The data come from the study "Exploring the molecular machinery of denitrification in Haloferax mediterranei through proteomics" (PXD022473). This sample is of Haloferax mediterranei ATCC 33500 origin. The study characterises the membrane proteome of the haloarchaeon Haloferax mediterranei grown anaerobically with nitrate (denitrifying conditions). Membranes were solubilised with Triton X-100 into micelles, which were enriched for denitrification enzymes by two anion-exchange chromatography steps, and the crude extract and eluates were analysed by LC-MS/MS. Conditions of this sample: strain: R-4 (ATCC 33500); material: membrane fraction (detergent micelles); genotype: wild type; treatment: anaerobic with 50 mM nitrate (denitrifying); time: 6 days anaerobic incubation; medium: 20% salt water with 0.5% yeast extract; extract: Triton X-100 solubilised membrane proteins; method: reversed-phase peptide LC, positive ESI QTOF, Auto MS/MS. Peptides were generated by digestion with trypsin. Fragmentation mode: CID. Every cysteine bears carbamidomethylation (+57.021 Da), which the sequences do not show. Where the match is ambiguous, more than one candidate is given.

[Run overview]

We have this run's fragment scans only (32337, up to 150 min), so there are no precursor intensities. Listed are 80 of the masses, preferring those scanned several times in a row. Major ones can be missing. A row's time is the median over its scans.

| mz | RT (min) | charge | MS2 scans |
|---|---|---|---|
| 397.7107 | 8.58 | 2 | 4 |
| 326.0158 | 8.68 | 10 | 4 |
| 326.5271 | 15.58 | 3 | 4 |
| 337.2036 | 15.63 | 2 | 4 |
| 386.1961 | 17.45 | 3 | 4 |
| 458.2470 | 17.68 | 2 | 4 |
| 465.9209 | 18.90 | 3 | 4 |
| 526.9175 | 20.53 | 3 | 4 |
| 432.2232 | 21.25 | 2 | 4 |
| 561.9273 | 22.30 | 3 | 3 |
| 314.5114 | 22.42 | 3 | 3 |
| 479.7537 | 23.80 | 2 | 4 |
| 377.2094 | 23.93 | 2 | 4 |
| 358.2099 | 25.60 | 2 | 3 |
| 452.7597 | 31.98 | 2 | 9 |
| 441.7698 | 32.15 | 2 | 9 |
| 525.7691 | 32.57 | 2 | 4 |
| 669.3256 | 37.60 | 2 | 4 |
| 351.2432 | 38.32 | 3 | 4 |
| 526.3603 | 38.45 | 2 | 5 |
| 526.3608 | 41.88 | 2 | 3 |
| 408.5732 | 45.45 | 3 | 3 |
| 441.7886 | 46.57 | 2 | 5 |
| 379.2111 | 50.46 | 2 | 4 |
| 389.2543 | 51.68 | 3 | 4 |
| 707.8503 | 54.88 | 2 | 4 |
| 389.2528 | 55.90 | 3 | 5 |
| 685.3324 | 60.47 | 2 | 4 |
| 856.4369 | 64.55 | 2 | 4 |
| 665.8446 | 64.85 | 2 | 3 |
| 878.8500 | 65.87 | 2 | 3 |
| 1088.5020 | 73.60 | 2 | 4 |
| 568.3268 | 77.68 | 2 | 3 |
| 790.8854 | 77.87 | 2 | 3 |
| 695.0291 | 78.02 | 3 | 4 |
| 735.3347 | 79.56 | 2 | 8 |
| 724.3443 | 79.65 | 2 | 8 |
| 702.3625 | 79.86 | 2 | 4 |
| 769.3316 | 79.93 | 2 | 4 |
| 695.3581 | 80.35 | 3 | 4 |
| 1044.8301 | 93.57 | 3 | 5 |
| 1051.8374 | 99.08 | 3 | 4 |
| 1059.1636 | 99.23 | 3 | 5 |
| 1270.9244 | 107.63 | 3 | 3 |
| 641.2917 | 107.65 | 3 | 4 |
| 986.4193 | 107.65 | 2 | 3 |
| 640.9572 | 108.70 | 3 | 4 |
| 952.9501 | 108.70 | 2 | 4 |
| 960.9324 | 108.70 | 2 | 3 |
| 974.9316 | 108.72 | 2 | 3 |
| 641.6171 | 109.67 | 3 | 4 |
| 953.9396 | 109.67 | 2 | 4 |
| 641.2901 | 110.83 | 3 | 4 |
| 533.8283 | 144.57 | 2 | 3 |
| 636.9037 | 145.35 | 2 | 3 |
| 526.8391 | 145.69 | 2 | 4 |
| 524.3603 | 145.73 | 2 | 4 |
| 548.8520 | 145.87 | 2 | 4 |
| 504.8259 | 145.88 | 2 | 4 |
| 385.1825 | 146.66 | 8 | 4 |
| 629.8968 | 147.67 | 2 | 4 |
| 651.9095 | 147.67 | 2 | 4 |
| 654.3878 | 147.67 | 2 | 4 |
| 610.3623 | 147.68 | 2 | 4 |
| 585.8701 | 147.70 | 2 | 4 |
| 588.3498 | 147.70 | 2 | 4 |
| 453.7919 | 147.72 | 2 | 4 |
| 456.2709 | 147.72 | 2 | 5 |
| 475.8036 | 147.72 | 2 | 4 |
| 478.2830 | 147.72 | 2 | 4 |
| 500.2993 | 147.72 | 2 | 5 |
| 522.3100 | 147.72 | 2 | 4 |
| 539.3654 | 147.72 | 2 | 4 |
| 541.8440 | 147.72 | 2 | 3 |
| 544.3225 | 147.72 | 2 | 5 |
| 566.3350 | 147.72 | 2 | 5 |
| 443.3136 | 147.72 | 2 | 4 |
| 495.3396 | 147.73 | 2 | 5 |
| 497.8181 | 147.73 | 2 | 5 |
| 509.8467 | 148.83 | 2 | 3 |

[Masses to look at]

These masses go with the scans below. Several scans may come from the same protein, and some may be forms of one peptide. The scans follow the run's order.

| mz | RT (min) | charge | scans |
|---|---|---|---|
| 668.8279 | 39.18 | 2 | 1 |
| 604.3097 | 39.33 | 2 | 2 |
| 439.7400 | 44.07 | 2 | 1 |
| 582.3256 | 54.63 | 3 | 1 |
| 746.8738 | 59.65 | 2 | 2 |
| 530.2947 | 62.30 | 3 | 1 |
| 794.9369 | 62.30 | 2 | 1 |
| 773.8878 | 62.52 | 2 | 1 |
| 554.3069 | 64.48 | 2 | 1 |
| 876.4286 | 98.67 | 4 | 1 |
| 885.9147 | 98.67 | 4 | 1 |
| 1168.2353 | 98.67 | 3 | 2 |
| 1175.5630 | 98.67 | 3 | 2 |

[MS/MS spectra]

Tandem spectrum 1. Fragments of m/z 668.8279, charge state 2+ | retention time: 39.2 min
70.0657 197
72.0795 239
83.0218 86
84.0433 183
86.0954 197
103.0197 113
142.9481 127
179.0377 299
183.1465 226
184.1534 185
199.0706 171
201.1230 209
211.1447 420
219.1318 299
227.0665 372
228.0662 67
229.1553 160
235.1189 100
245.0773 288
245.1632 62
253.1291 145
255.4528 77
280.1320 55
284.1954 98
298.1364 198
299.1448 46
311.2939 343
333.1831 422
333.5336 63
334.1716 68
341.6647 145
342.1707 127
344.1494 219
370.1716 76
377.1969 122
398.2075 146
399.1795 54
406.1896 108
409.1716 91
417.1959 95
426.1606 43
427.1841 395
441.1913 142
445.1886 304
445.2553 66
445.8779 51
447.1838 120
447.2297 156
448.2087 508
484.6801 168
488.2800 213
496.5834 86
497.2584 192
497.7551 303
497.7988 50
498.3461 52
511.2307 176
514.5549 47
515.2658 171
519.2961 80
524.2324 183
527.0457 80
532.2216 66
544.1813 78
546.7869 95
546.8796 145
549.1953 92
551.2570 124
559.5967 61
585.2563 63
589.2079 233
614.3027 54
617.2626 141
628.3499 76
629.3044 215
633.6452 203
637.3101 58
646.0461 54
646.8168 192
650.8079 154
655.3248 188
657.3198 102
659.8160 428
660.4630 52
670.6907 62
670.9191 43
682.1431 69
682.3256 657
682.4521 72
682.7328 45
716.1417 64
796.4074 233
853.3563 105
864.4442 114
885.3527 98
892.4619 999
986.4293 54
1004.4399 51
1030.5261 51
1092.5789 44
Labelled peaks: 333.1831 [y3], 448.2087 [y4], 682.3256 [y6], 341.6647 [y6²⁺], 398.2075 [y7²⁺], 892.4619 [y8], 497.2584 [y9²⁺], 1092.5789 [y10], 546.7869 [y10²⁺], 245.0773 [b2], 344.1494 [b3], 445.1886 [b4], 655.3248 [b6], 227.0665 [b2-H2O], 427.1841 [b4-H2O], 524.2324 [b5-H2O], 637.3101 [b6-H2O], 417.1959 [a4], 659.8160 [parent-H2O²⁺], 445.2553 [int(PIPH)], 70.0657 [imm(P)], 72.0795 [imm(V)], 84.0433 [imm(E-H2O)], 86.0954 [imm(L/I)]
Rank 1: EDVTPIPHDGTR
Confidence in the match: very high
Source protein: Small ribosomal subunit protein uS11 (rps11P, I3R8A7)

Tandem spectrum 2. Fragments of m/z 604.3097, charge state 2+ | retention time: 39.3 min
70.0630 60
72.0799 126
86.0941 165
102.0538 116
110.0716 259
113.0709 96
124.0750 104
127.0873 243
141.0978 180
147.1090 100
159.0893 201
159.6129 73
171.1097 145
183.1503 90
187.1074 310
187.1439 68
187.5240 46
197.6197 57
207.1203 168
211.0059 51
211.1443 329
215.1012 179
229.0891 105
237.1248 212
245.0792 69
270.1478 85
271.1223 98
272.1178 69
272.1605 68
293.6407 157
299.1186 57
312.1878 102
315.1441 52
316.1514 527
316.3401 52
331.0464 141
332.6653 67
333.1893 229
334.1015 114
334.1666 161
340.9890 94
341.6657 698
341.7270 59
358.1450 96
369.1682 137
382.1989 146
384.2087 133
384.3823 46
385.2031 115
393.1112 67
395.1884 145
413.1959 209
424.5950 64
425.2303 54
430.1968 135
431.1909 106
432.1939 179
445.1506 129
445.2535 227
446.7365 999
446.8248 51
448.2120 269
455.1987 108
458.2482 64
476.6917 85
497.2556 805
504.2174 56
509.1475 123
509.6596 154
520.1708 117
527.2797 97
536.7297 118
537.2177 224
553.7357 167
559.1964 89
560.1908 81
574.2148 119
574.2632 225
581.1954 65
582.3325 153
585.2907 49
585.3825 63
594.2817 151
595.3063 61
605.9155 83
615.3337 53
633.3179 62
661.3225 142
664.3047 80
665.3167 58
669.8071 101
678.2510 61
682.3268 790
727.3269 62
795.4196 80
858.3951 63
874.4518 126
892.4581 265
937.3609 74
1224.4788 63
Compared with scan 1, this peptide measures about 129.04 Da lighter. Recurring here: that scan's y3, y4, y6, y6²⁺, y8 and y9²⁺. Shifted by that mass: that scan's b4 to 316.1514 (b3 here).
Labelled peaks: 333.1893 [y3], 448.2120 [y4], 682.3268 [y6], 341.6657 [y6²⁺], 795.4196 [y7], 892.4581 [y8], 446.7365 [y8²⁺], 497.2556 [y9²⁺], 215.1012 [b2], 316.1514 [b3], 413.1959 [b4], 430.1968 [y4-H2O], 431.1909 [y4-NH3], 664.3047 [y6-H2O], 332.6653 [y6-H2O²⁺], 874.4518 [y8-H2O], 395.1884 [b4-H2O], 187.1074 [a2], 595.3063 [parent-H2O²⁺], 183.1503 [int(PI-CO)], 211.1443 [int(PI)], 312.1878 [int(TPI)], 445.2535 [int(PIPH)], 70.0630 [imm(P)], 72.0799 [imm(V)], 86.0941 [imm(L/I)], 110.0716 [imm(H)]
Rank 1: DVTPIPHDGTR
Confidence in the match: very high
Source protein: Small ribosomal subunit protein uS11 (rps11P, I3R8A7)

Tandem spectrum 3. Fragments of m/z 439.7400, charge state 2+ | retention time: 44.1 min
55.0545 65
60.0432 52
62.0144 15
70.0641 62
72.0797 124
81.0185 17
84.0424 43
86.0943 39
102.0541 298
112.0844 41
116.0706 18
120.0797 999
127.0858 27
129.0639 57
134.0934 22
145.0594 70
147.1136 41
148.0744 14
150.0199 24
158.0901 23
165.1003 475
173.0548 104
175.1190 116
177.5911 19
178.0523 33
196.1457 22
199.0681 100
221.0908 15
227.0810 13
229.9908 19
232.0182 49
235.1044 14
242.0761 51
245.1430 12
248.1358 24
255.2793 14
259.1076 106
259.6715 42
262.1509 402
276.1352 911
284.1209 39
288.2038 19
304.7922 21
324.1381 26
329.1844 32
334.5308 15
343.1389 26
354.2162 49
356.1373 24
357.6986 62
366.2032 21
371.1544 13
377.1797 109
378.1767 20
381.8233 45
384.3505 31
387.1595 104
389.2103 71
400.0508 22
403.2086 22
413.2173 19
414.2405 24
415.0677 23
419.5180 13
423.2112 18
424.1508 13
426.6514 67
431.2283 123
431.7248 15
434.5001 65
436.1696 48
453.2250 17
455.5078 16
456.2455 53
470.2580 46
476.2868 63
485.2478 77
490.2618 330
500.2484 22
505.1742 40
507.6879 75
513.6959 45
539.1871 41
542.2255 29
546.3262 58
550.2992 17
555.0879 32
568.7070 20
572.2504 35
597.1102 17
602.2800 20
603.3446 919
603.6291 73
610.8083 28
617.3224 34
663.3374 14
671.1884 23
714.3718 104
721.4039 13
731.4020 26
Labelled peaks: 175.1190 [y1], 262.1509 [y2], 377.1797 [y3], 490.2618 [y4], 603.3446 [y5], 731.4020 [y6], 366.2032 [y6²⁺], 276.1352 [b2], 617.3224 [b5], 158.0901 [y1-NH3], 714.3718 [y6-NH3], 357.6986 [y6-NH3²⁺], 259.1076 [b2-NH3], 248.1358 [a2], 431.2283 [parent-NH3²⁺], 470.2580 [int(QIID)], 60.0432 [imm(S)], 86.0943 [imm(L/I)], 120.0797 [imm(F)]
Rank 1: FQIIDSR
Confidence in the match: very high
Source protein: Small ribosomal subunit protein eS8 (rps8A, I3R757)

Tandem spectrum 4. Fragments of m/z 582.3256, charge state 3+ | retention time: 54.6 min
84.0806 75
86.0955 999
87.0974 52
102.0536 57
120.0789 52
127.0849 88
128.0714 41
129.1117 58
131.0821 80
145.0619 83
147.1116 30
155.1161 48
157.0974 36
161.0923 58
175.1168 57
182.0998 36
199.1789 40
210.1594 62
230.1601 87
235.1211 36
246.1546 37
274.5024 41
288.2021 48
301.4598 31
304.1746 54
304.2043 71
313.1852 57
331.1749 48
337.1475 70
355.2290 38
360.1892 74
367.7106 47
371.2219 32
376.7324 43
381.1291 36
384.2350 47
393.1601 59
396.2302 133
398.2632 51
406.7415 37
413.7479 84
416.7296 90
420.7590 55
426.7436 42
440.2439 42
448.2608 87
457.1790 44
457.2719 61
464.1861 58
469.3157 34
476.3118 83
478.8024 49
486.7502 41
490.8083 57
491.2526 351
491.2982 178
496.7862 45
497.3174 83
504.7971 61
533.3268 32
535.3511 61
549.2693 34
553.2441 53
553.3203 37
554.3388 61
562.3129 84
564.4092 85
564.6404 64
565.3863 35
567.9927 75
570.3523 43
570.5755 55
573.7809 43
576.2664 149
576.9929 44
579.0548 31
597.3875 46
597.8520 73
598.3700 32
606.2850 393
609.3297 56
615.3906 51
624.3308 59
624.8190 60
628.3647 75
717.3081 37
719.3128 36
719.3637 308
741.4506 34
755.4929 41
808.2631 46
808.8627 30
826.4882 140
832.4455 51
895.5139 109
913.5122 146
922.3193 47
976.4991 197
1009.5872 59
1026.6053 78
Labelled peaks: 175.1168 [y1], 491.2526 [y5], 606.2850 [y6], 719.3637 [y7], 360.1892 [y7²⁺], 832.4455 [y8], 416.7296 [y8²⁺], 976.4991 [y10], 624.8190 [y12²⁺], 384.2350 [b3], 497.3174 [b4], 598.3700 [b5], 826.4882 [b7], 413.7479 [b7²⁺], 913.5122 [b8], 457.2719 [b8²⁺], 1026.6053 [b9], 570.3523 [b10²⁺], 895.5139 [b8-H2O], 448.2608 [b8-H2O²⁺], 1009.5872 [b9-NH3], 504.7971 [b9-H2O²⁺], 129.1117 [a1], 145.0619 [int(GS)], 86.0955 [imm(L/I)], 87.0974 [imm(L/I) M+1]
Rank 1: RNIITK(+43.01)GSIIDTSAGR
Confidence in the match: high
Source protein: Small ribosomal subunit protein eS8 (rps8A, I3R757)

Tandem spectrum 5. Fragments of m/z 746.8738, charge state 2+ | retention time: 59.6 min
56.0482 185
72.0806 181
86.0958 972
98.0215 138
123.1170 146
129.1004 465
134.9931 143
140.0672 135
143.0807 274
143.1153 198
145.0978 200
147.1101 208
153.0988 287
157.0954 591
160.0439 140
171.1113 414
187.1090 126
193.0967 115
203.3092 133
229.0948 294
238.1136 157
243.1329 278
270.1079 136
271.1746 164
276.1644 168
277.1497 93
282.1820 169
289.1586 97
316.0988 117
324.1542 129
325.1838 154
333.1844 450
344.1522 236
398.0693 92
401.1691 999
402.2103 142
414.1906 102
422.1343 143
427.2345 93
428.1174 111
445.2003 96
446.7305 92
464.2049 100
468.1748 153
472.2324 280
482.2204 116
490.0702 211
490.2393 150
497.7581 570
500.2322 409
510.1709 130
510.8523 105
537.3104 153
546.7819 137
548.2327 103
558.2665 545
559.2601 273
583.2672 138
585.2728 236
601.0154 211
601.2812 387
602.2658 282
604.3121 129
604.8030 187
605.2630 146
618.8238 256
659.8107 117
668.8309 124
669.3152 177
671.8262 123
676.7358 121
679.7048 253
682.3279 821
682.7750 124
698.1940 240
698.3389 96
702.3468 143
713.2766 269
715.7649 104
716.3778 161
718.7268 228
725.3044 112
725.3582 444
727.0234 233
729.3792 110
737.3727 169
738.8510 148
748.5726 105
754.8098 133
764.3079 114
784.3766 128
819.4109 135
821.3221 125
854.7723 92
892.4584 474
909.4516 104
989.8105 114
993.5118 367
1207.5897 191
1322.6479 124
Compared with scan 1, the neutral mass is about 156.09 Da heavier. Recurring here: scan 1's y3, y6 and y8. Shifted by that mass: scan 1's b2 to 401.1691 (b3 here), b3 to 500.2322 (b4 here), b4 to 601.2812 (b5 here).
Labelled peaks: 276.1644 [y2], 333.1844 [y3], 585.2728 [y5], 682.3279 [y6], 892.4584 [y8], 446.7305 [y8²⁺], 993.5118 [y9], 1207.5897 [y11], 604.3121 [y11²⁺], 668.8309 [y12²⁺], 157.0954 [b1], 401.1691 [b3], 500.2322 [b4], 601.2812 [b5], 698.3389 [b6], 659.8107 [b12²⁺], 482.2204 [b4-H2O], 583.2672 [b5-H2O], 129.1004 [a1], 72.0806 [imm(V)], 86.0958 [imm(L/I)]
Rank 1: (+43.01)-IEDVTPIPHDGTR
Confidence in the match: high
Source protein: Small ribosomal subunit protein uS11 (rps11P, I3R8A7)

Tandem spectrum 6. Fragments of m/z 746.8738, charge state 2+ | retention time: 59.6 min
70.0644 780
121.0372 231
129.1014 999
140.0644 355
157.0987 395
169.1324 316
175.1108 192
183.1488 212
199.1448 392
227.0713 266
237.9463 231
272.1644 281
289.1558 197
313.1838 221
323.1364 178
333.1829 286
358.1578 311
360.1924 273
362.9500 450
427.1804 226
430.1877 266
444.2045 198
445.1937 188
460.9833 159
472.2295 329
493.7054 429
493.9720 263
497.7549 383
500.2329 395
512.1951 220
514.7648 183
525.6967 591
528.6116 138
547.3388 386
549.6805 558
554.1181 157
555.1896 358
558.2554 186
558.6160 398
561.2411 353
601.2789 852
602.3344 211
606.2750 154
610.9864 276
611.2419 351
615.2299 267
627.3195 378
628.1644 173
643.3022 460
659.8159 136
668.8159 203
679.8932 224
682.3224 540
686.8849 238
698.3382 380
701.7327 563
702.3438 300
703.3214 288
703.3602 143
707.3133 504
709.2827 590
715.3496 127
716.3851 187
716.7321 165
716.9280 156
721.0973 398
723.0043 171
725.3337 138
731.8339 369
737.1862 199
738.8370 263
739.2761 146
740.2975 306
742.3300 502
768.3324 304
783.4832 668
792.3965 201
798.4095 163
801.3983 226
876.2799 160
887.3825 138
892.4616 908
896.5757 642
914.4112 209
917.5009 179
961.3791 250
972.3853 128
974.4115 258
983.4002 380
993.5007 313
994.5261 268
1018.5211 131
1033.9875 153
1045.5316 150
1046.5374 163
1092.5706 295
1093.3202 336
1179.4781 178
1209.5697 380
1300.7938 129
The same precursor as scan 5 and at about the same time. Recurring here: scan 5's b5, b6, b12²⁺, y3, y6, y8, y9 and y12²⁺.
Labelled peaks: 333.1829 [y3], 682.3224 [y6], 892.4616 [y8], 993.5007 [y9], 1092.5706 [y10], 668.8159 [y12²⁺], 157.0987 [b1], 500.2329 [b4], 601.2789 [b5], 698.3382 [b6], 1045.5316 [b9], 659.8159 [b12²⁺], 129.1014 [a1], 445.1937 [int(EDVT)], 70.0644 [imm(P)], 1046.5374 [b9 M+1]
Rank 1: (+43.01)-IEDVTPIPHDGTR
Confidence in the match: high
Source protein: Small ribosomal subunit protein uS11 (rps11P, I3R8A7)

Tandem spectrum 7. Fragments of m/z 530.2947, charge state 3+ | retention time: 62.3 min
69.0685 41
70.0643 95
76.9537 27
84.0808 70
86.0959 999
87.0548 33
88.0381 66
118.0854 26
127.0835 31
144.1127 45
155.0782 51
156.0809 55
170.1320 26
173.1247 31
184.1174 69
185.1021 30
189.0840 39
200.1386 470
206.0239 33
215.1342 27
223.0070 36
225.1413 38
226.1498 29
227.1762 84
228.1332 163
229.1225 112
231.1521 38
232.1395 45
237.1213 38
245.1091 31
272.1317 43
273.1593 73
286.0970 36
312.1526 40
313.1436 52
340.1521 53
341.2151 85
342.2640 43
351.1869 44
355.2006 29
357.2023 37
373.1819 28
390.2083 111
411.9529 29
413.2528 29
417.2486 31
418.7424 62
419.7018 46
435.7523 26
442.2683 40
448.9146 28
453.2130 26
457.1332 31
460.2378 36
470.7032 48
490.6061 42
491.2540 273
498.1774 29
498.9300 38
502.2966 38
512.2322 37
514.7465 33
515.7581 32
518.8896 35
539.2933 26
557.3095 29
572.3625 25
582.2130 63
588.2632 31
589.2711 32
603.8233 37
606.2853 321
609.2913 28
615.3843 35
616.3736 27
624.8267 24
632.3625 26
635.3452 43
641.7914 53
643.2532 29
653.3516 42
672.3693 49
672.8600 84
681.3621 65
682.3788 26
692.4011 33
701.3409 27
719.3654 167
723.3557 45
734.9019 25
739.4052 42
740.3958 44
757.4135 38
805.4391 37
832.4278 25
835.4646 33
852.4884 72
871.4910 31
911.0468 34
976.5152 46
Against scan 4, this peptide measures about 156.09 Da lighter. The peaks in common include scan 4's y5, y6, y7, y10 and y12²⁺. Shifted by that mass: that scan's b4 to 341.2151 (b3 here), b5 to 442.2683 (b4 here), b8 to 757.4135 (b7 here).
Labelled peaks: 232.1395 [y2], 390.2083 [y4], 491.2540 [y5], 606.2853 [y6], 719.3654 [y7], 460.2378 [y9²⁺], 976.5152 [y10], 624.8267 [y12²⁺], 681.3621 [y13²⁺], 228.1332 [b2], 341.2151 [b3], 442.2683 [b4], 757.4135 [b7], 435.7523 [b8²⁺], 373.1819 [y4-NH3], 237.1213 [y5-H2O²⁺], 588.2632 [y6-H2O], 701.3409 [y7-H2O], 351.1869 [y7-H2O²⁺], 672.3693 [y13-H2O²⁺], 672.8600 [y13-NH3²⁺], 653.3516 [b6-NH3], 739.4052 [b7-H2O], 740.3958 [b7-NH3], 852.4884 [b8-H2O], 635.3452 [b12-NH3²⁺], 87.0548 [a1], 200.1386 [a2], 189.0840 [int(TS)], 227.1762 [int(II)], 86.0959 [imm(L/I)], 88.0381 [imm(D)]
Rank 1: NIITK(+43.01)GSIIDTSAGR
Confidence in the match: high
Source protein: Small ribosomal subunit protein eS8 (rps8A, I3R757)

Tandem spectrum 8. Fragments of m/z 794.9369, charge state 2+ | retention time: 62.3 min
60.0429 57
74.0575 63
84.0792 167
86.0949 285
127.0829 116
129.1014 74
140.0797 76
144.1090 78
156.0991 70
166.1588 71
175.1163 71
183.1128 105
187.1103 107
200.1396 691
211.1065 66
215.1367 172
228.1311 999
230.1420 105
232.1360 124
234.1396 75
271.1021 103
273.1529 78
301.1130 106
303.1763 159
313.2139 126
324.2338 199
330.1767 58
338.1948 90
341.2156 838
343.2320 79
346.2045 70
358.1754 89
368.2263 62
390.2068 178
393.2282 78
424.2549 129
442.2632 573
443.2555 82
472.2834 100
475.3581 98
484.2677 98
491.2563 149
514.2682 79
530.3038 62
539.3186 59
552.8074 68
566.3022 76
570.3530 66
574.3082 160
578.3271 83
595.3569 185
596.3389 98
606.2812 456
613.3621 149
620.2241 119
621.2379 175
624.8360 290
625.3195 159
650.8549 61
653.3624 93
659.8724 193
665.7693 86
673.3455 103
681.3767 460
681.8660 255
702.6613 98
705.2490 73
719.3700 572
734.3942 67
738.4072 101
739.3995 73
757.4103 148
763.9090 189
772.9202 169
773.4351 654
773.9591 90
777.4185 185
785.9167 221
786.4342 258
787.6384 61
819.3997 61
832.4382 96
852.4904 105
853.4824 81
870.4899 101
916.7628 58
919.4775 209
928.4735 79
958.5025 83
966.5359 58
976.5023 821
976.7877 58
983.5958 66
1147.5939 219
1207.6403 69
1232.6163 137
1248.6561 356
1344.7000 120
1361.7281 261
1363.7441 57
Same neutral mass as scan 7, in a different charge state and at about the same time. Shared peaks include scan 7's y2, y4, y5, y6, y7, y10, y12²⁺ and y13²⁺.
Labelled peaks: 175.1163 [y1], 232.1360 [y2], 303.1763 [y3], 390.2068 [y4], 491.2563 [y5], 606.2812 [y6], 719.3700 [y7], 832.4382 [y8], 919.4775 [y9], 976.5023 [y10], 1147.5939 [y11], 574.3082 [y11²⁺], 1248.6561 [y12], 624.8360 [y12²⁺], 1361.7281 [y13], 681.3767 [y13²⁺], 228.1311 [b2], 341.2156 [b3], 442.2632 [b4], 613.3621 [b5], 757.4103 [b7], 870.4899 [b8], 983.5958 [b9], 958.5025 [y10-H2O], 1344.7000 [y13-NH3], 211.1065 [b2-NH3], 424.2549 [b4-H2O], 595.3569 [b5-H2O], 596.3389 [b5-NH3], 653.3624 [b6-NH3], 739.3995 [b7-H2O], 852.4904 [b8-H2O], 853.4824 [b8-NH3], 966.5359 [b9-NH3], 200.1396 [a2], 785.9167 [parent-H2O²⁺], 786.4342 [parent-NH3²⁺], 215.1367 [int(IT)], 273.1529 [int(TK(+43.01))], 330.1767 [int(TK(+43.01)G)], 443.2555 [int(ITK(+43.01)G)], 60.0429 [imm(S)], 86.0949 [imm(L/I)]
Rank 1: NIITK(+43.01)GSIIDTSAGR
Confidence in the match: high
Source protein: Small ribosomal subunit protein eS8 (rps8A, I3R757)

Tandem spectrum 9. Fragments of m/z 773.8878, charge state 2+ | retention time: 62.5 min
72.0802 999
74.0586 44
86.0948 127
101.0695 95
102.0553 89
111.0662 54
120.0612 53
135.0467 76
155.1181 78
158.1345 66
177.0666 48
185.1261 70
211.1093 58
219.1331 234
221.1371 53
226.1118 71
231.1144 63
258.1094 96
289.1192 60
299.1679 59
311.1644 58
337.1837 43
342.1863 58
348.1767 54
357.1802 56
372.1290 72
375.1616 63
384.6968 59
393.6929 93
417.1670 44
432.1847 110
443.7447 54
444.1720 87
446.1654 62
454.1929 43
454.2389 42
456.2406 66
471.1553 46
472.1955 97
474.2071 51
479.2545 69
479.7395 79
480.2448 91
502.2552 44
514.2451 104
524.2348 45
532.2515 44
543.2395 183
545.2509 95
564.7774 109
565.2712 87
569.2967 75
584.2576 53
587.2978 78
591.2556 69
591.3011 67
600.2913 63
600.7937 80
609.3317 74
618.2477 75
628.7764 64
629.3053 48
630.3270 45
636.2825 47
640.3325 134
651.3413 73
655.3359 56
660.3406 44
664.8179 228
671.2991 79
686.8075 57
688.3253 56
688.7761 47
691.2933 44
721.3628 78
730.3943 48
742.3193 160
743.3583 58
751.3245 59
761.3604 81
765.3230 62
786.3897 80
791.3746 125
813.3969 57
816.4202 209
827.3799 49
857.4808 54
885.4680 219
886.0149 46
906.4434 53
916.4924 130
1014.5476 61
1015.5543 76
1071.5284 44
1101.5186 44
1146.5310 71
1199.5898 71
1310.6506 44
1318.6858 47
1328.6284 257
Labelled peaks: 219.1331 [y2], 348.1767 [y3], 591.2556 [y6], 761.3604 [y8], 185.1261 [b2], 587.2978 [b6], 786.3897 [b8], 885.4680 [b9], 1071.5284 [b11], 1199.5898 [b13], 1328.6284 [b14], 102.0553 [y1-H2O], 743.3583 [y8-H2O], 569.2967 [b6-H2O], 640.3325 [b7-H2O], 258.1094 [int(GAE)], 299.1679 [int(VAQ)], 72.0802 [imm(V)], 74.0586 [imm(T)], 86.0948 [imm(L/I)], 101.0695 [imm(Q)]
Rank 1: ALSTDVAQVADGAEVT
Confidence in the match: very high
Source protein: Small ribosomal subunit protein eS8 (rps8A, I3R757)

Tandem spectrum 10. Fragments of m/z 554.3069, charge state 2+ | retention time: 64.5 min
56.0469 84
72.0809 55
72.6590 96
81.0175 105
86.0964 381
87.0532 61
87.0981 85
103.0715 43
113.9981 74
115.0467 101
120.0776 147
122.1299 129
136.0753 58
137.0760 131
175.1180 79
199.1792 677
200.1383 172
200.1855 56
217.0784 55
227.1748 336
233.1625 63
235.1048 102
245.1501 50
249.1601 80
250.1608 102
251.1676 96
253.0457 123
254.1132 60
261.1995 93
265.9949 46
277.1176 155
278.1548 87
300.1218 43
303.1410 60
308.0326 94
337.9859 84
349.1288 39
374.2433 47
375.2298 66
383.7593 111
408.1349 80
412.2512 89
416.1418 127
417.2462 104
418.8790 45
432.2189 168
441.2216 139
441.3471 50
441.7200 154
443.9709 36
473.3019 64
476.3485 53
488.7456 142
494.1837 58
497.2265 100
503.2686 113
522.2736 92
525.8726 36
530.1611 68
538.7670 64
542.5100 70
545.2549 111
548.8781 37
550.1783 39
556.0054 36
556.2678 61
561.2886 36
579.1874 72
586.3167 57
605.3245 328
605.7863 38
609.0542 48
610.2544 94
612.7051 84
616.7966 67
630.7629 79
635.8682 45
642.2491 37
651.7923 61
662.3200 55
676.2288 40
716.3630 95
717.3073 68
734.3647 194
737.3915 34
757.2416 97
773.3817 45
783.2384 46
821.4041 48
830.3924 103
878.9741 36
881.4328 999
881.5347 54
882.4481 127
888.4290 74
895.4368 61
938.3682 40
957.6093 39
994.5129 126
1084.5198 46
Labelled peaks: 175.1180 [y1], 417.2462 [y3], 605.3245 [y5], 734.3647 [y6], 881.4328 [y7], 441.2216 [y7²⁺], 994.5129 [y8], 227.1748 [b2], 374.2433 [b3], 716.3630 [y6-H2O], 432.2189 [y7-H2O²⁺], 586.3167 [b5-H2O], 199.1792 [a2], 86.0964 [imm(L/I)], 87.0981 [imm(L/I) M+1], 441.7200 [y7²⁺ M+1]
Rank 1: LLFETSIER
Confidence in the match: very high
Source protein: TRAM domain-containing protein (HFX_5182, I3R9V6)

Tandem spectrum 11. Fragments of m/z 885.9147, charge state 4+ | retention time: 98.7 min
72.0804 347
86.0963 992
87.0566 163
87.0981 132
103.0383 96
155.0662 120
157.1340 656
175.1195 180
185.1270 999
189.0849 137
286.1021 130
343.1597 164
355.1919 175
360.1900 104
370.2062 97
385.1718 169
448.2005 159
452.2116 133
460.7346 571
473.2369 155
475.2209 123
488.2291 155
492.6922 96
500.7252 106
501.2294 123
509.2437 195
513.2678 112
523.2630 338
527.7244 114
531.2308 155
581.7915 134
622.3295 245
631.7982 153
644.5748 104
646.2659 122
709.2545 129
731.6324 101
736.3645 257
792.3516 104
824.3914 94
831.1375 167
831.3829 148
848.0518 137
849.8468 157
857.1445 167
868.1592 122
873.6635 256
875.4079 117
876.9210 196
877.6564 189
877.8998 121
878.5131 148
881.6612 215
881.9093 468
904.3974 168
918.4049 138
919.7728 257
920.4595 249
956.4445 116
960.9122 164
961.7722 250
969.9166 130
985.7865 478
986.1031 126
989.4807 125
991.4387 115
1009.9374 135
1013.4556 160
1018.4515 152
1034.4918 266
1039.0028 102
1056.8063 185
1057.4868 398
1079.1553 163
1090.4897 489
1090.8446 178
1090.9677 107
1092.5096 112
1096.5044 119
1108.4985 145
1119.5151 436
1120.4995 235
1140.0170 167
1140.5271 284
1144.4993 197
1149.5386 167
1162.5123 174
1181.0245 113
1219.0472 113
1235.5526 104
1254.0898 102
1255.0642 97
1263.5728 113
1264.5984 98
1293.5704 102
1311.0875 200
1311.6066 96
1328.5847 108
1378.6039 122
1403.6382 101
Labelled peaks: 175.1195 [y1], 523.2630 [y4], 622.3295 [y5], 736.3645 [y6], 920.4595 [y8], 460.7346 [y8²⁺], 1034.4918 [y9], 1149.5386 [y10], 631.7982 [y11²⁺], 1057.4868 [y19²⁺], 1235.5526 [y23²⁺], 1328.5847 [y25²⁺], 185.1270 [b2], 488.2291 [b5], 452.2116 [y8-NH3²⁺], 509.2437 [y9-NH3²⁺], 1162.5123 [y21-H2O²⁺], 355.1919 [b4-H2O], 1311.6066 [b14-NH3], 157.1340 [a2], 881.6612 [parent-NH3⁴⁺], 343.1597 [int(IDN)], 370.2062 [int(AQVA)], 72.0804 [imm(V)], 86.0963 [imm(L/I)], 87.0981 [imm(L/I) M+1], 881.9093 [parent-NH3⁴⁺ M+1]
Rank 1: ALSTDVAQVADGAEVTQADIEGVIDNPSNVNYAR with a calcium ion in place of two protons (+37.947 Da); the site is not settled
Confidence in the match: low
Source protein: Small ribosomal subunit protein eS8 (rps8A, I3R757), if the peptide is right

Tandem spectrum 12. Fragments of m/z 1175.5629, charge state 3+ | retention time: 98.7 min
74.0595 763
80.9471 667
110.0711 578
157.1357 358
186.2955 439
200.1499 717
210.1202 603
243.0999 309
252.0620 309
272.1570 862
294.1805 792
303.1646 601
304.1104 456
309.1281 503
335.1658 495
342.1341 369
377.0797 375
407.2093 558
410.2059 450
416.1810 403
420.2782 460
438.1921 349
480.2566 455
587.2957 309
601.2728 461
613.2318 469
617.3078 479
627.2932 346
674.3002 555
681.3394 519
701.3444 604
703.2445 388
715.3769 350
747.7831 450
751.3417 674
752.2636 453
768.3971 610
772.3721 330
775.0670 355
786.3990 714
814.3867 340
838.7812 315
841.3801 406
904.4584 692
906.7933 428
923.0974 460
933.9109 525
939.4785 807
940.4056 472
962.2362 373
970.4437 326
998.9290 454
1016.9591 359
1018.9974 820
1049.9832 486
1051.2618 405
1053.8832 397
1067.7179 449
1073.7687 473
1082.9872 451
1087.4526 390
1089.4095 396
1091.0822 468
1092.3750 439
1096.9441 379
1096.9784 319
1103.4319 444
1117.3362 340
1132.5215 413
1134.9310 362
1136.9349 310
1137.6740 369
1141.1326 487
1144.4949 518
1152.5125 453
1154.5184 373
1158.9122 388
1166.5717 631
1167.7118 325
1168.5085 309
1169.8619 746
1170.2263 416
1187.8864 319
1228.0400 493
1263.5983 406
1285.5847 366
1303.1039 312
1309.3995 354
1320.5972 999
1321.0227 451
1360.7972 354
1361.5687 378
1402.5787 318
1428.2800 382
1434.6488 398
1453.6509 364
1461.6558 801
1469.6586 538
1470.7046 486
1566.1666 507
Labelled peaks: no ion series assigned
Rank 1: no reliable match

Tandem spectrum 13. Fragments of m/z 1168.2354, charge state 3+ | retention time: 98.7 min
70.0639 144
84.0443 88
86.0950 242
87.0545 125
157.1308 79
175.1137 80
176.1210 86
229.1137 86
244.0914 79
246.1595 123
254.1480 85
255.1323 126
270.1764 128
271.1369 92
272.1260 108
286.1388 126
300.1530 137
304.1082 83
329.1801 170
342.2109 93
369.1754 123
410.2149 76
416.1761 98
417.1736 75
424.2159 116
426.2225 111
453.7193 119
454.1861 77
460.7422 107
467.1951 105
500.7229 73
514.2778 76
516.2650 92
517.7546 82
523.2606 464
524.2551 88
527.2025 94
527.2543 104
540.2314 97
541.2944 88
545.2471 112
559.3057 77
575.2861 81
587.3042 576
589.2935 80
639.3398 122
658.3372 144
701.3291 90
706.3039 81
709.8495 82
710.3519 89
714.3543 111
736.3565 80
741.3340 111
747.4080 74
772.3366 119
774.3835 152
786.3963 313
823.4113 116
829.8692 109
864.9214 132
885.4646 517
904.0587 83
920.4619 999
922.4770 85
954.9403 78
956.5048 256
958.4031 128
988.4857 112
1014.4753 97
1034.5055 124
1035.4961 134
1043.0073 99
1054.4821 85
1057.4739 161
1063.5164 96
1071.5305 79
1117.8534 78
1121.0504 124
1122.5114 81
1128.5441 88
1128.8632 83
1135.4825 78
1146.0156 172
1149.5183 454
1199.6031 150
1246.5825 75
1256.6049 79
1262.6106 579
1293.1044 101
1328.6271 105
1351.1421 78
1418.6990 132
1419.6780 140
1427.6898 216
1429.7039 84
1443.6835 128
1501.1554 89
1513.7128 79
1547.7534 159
Compared with scan 9, this peptide measures about 1955.92 Da heavier. Recurring here: that scan's b6, b8, b9, b11, b13 and b14.
Labelled peaks: 246.1595 [y2], 523.2606 [y4], 823.4113 [y7], 920.4619 [y8], 1034.5055 [y9], 517.7546 [y9²⁺], 1149.5183 [y10], 1262.6106 [y11], 1418.6990 [y13], 709.8495 [y13²⁺], 1547.7534 [y14], 774.3835 [y14²⁺], 587.3042 [b6], 658.3372 [b7], 786.3963 [b8], 885.4646 [b9], 956.5048 [b10], 1071.5305 [b11], 1128.5441 [b12], 1199.6031 [b13], 1328.6271 [b14], 1427.6898 [b15], 701.3291 [y13-NH3²⁺], 254.1480 [b3-H2O], 157.1308 [a2], 559.3057 [a6], 244.0914 [int(ADG)], 286.1388 [int(DVA)], 300.1530 [int(AEV)], 329.1801 [int(VTQ)], 416.1761 [int(TQAD)], 70.0639 [imm(P)], 84.0443 [imm(E-H2O)], 86.0950 [imm(L/I)], 87.0545 [imm(N)], 710.3519 [y13²⁺ M+1]
Rank 1: ALSTDVAQVADGAEVTQADIEGVIDNPSNVNYAR
Confidence in the match: very high
Source protein: Small ribosomal subunit protein eS8 (rps8A, I3R757)

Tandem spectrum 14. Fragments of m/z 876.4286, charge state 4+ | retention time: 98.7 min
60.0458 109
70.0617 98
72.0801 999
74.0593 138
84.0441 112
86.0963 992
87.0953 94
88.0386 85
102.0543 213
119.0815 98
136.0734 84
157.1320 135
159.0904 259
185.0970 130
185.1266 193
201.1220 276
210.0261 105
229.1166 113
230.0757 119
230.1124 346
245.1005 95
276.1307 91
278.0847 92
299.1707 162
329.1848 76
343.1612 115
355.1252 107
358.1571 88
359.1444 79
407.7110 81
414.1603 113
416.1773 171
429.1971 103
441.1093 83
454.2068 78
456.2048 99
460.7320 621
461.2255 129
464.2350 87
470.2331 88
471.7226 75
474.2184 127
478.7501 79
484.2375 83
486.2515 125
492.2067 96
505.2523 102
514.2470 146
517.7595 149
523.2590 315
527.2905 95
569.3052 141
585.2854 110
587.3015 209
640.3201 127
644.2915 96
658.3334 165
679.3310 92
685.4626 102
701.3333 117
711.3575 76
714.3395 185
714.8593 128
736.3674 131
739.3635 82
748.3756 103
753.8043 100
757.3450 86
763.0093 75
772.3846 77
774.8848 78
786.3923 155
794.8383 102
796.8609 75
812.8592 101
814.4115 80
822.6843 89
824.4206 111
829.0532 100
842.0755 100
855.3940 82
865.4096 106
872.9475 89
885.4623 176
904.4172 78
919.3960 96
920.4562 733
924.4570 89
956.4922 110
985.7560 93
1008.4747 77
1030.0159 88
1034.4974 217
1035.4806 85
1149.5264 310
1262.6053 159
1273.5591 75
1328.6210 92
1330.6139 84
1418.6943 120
Same neutral mass as scan 13, at another charge and at about the same time. Recurring here: that scan's b14, y4, y8, y9, y9²⁺, y10, y11 and y13.
Labelled peaks: 523.2590 [y4], 736.3674 [y6], 920.4562 [y8], 460.7320 [y8²⁺], 1034.4974 [y9], 517.7595 [y9²⁺], 1149.5264 [y10], 1262.6053 [y11], 1418.6943 [y13], 185.1266 [b2], 587.3015 [b6], 658.3334 [b7], 786.3923 [b8], 885.4623 [b9], 956.4922 [b10], 1328.6210 [b14], 505.2523 [y4-H2O], 701.3333 [y13-NH3²⁺], 640.3201 [b7-H2O], 157.1320 [a2], 201.1220 [int(LS)], 229.1166 [int(EV)], 230.0757 [int(DN)], 230.1124 [int(TQ)], 299.1707 [int(VAQ)], 343.1612 [int(IDN)], 358.1571 [int(DIE)], 414.1603 [int(DNPS)], 416.1773 [int(TQAD)], 429.1971 [int(ADIE)], 72.0801 [imm(V)], 74.0593 [imm(T)], 84.0441 [imm(E-H2O)], 86.0963 [imm(L/I)], 88.0386 [imm(D)], 102.0543 [imm(E)], 136.0734 [imm(Y)]
Rank 1: ALSTDVAQVADGAEVTQADIEGVIDNPSNVNYAR
Confidence in the match: high
Source protein: Small ribosomal subunit protein eS8 (rps8A, I3R757)

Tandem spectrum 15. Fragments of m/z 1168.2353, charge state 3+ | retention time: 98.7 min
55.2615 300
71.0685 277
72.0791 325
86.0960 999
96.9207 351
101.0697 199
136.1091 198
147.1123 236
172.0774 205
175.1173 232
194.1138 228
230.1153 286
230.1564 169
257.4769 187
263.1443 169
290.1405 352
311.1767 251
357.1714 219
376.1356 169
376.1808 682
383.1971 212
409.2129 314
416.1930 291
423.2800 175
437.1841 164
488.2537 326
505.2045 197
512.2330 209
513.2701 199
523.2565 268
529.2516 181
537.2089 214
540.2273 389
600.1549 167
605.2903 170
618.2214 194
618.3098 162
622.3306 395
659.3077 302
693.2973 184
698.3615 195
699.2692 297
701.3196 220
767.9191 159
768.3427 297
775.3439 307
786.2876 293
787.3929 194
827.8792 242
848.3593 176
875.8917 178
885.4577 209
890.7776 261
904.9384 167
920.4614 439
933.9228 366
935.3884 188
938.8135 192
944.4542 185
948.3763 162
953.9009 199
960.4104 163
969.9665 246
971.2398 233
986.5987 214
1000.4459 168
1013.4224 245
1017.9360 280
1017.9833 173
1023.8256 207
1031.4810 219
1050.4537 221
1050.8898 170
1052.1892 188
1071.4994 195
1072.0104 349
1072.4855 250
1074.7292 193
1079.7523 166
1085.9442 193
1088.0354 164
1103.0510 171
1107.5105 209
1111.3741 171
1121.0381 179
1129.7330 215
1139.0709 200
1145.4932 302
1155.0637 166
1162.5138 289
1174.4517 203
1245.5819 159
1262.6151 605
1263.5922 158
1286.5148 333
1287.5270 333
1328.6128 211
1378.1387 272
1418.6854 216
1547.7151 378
The same precursor as scan 13 and at about the same time. Shared peaks include scan 13's b9, b14, y4, y8, y11 and y13.
Labelled peaks: 175.1173 [y1], 409.2129 [y3], 523.2565 [y4], 622.3306 [y5], 920.4614 [y8], 1262.6151 [y11], 1418.6854 [y13], 1547.7151 [y14], 1088.0354 [y20²⁺], 885.4577 [b9], 1071.4994 [b11], 1328.6128 [b14], 605.2903 [y5-NH3], 1245.5819 [y11-NH3], 72.0791 [imm(V)], 86.0960 [imm(L/I)], 101.0697 [imm(Q)]
Rank 1: ALSTDVAQVADGAEVTQADIEGVIDNPSNVNYAR
Confidence in the match: high
Source protein: Small ribosomal subunit protein eS8 (rps8A, I3R757)

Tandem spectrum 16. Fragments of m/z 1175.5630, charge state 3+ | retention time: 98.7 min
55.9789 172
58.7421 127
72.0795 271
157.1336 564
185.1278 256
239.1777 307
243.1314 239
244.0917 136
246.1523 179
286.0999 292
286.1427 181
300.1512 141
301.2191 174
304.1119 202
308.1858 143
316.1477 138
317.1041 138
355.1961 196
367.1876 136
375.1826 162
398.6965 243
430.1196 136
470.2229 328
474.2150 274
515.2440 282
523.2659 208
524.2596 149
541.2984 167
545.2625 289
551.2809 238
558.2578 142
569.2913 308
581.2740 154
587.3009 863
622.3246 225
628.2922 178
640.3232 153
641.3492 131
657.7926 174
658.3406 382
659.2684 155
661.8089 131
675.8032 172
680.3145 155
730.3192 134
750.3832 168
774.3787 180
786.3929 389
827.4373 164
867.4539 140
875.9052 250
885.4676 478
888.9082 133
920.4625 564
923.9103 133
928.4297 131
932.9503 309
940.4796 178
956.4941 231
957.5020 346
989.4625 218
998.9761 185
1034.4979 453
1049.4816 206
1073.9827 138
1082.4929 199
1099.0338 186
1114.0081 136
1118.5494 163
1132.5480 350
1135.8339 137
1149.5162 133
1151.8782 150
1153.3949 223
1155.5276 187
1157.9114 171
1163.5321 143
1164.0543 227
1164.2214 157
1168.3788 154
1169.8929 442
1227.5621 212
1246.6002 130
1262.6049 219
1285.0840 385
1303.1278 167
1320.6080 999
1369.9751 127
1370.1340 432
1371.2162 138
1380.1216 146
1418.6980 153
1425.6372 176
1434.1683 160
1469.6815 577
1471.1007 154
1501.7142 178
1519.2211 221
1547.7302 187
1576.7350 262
Relative to scan 14, the neutral mass is about 21.98 Da heavier. Shared peaks include that scan's b9, b10, y4, y8, y9, y10, y11 and y13.
Labelled peaks: 246.1523 [y2], 523.2659 [y4], 622.3246 [y5], 920.4625 [y8], 1034.4979 [y9], 1149.5162 [y10], 1262.6049 [y11], 1418.6980 [y13], 1547.7302 [y14], 774.3787 [y14²⁺], 998.9761 [y18²⁺], 1049.4816 [y19²⁺], 1099.0338 [y20²⁺], 1163.5321 [y21²⁺], 1227.5621 [y23²⁺], 1285.0840 [y24²⁺], 1320.6080 [y25²⁺], 1370.1340 [y26²⁺], 1434.1683 [y27²⁺], 1469.6815 [y28²⁺], 1519.2211 [y29²⁺], 1576.7350 [y30²⁺], 1151.8782 [y33³⁺], 185.1278 [b2], 587.3009 [b6], 658.3406 [b7], 786.3929 [b8], 885.4676 [b9], 956.4941 [b10], 1425.6372 [y27-NH3²⁺], 355.1961 [b4-H2O], 470.2229 [b5-H2O], 569.2913 [b6-H2O], 640.3232 [b7-H2O], 867.4539 [b9-H2O], 157.1336 [a2], 1169.8929 [parent-NH3³⁺], 243.1314 [int(IE)], 244.0917 [int(ADG)], 286.0999 [int(STD-H2O)], 304.1119 [int(STD)], 316.1477 [int(TDV)], 72.0795 [imm(V)]
Rank 1: ALSTDVAQVADGAEVTQADIEGVIDNPSNVNYAR with a sodium ion in place of a proton (+21.982 Da) (unlocalised)
Confidence in the match: high
Source protein: Small ribosomal subunit protein eS8 (rps8A, I3R757)

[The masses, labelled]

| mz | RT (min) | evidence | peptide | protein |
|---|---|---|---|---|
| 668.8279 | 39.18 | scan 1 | EDVTPIPHDGTR | rps11P |
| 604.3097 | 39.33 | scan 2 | DVTPIPHDGTR | rps11P |
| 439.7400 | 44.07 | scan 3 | FQIIDSR | rps8A |
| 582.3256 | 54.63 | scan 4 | RNIITK(+43.01)GSIIDTSAGR | rps8A |
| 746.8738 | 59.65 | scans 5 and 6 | (+43.01)-IEDVTPIPHDGTR | rps11P |
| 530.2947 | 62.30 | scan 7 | NIITK(+43.01)GSIIDTSAGR | rps8A |
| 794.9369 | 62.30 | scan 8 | NIITK(+43.01)GSIIDTSAGR | rps8A |
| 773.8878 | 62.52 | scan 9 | ALSTDVAQVADGAEVT | rps8A |
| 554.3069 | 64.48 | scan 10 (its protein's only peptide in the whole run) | LLFETSIER | TRAM domain-containing protein (I3R9V6) (rests on one peptide) |
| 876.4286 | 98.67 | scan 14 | ALSTDVAQVADGAEVTQADIEGVIDNPSNVNYAR | rps8A |
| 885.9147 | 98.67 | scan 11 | ALSTDVAQVADGAEVTQADIEGVIDNPSNVNYAR with a calcium ion in place of two protons (+37.947 Da) (unlocalised) (only a guess) | rps8A, if the peptide is right |
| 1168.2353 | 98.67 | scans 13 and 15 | ALSTDVAQVADGAEVTQADIEGVIDNPSNVNYAR | rps8A |
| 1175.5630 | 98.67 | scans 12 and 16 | ALSTDVAQVADGAEVTQADIEGVIDNPSNVNYAR, carrying a sodium ion in place of a proton (+21.982 Da) at an undetermined site | rps8A |

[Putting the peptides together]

- Scans 1, 2, 5 and 6: 3 peptides of Small ribosomal subunit protein uS11 (rps11P, I3R8A7). These scans cover residues 111-123 of its 130 residues.
- Scans 3, 4, 7, 8, 9, 13, 14, 15 and 16: 5 peptides of Small ribosomal subunit protein eS8 (rps8A, I3R757). These scans cover residues 41-47 and 55-104 of its 125 residues. Scan 11 may belong here too.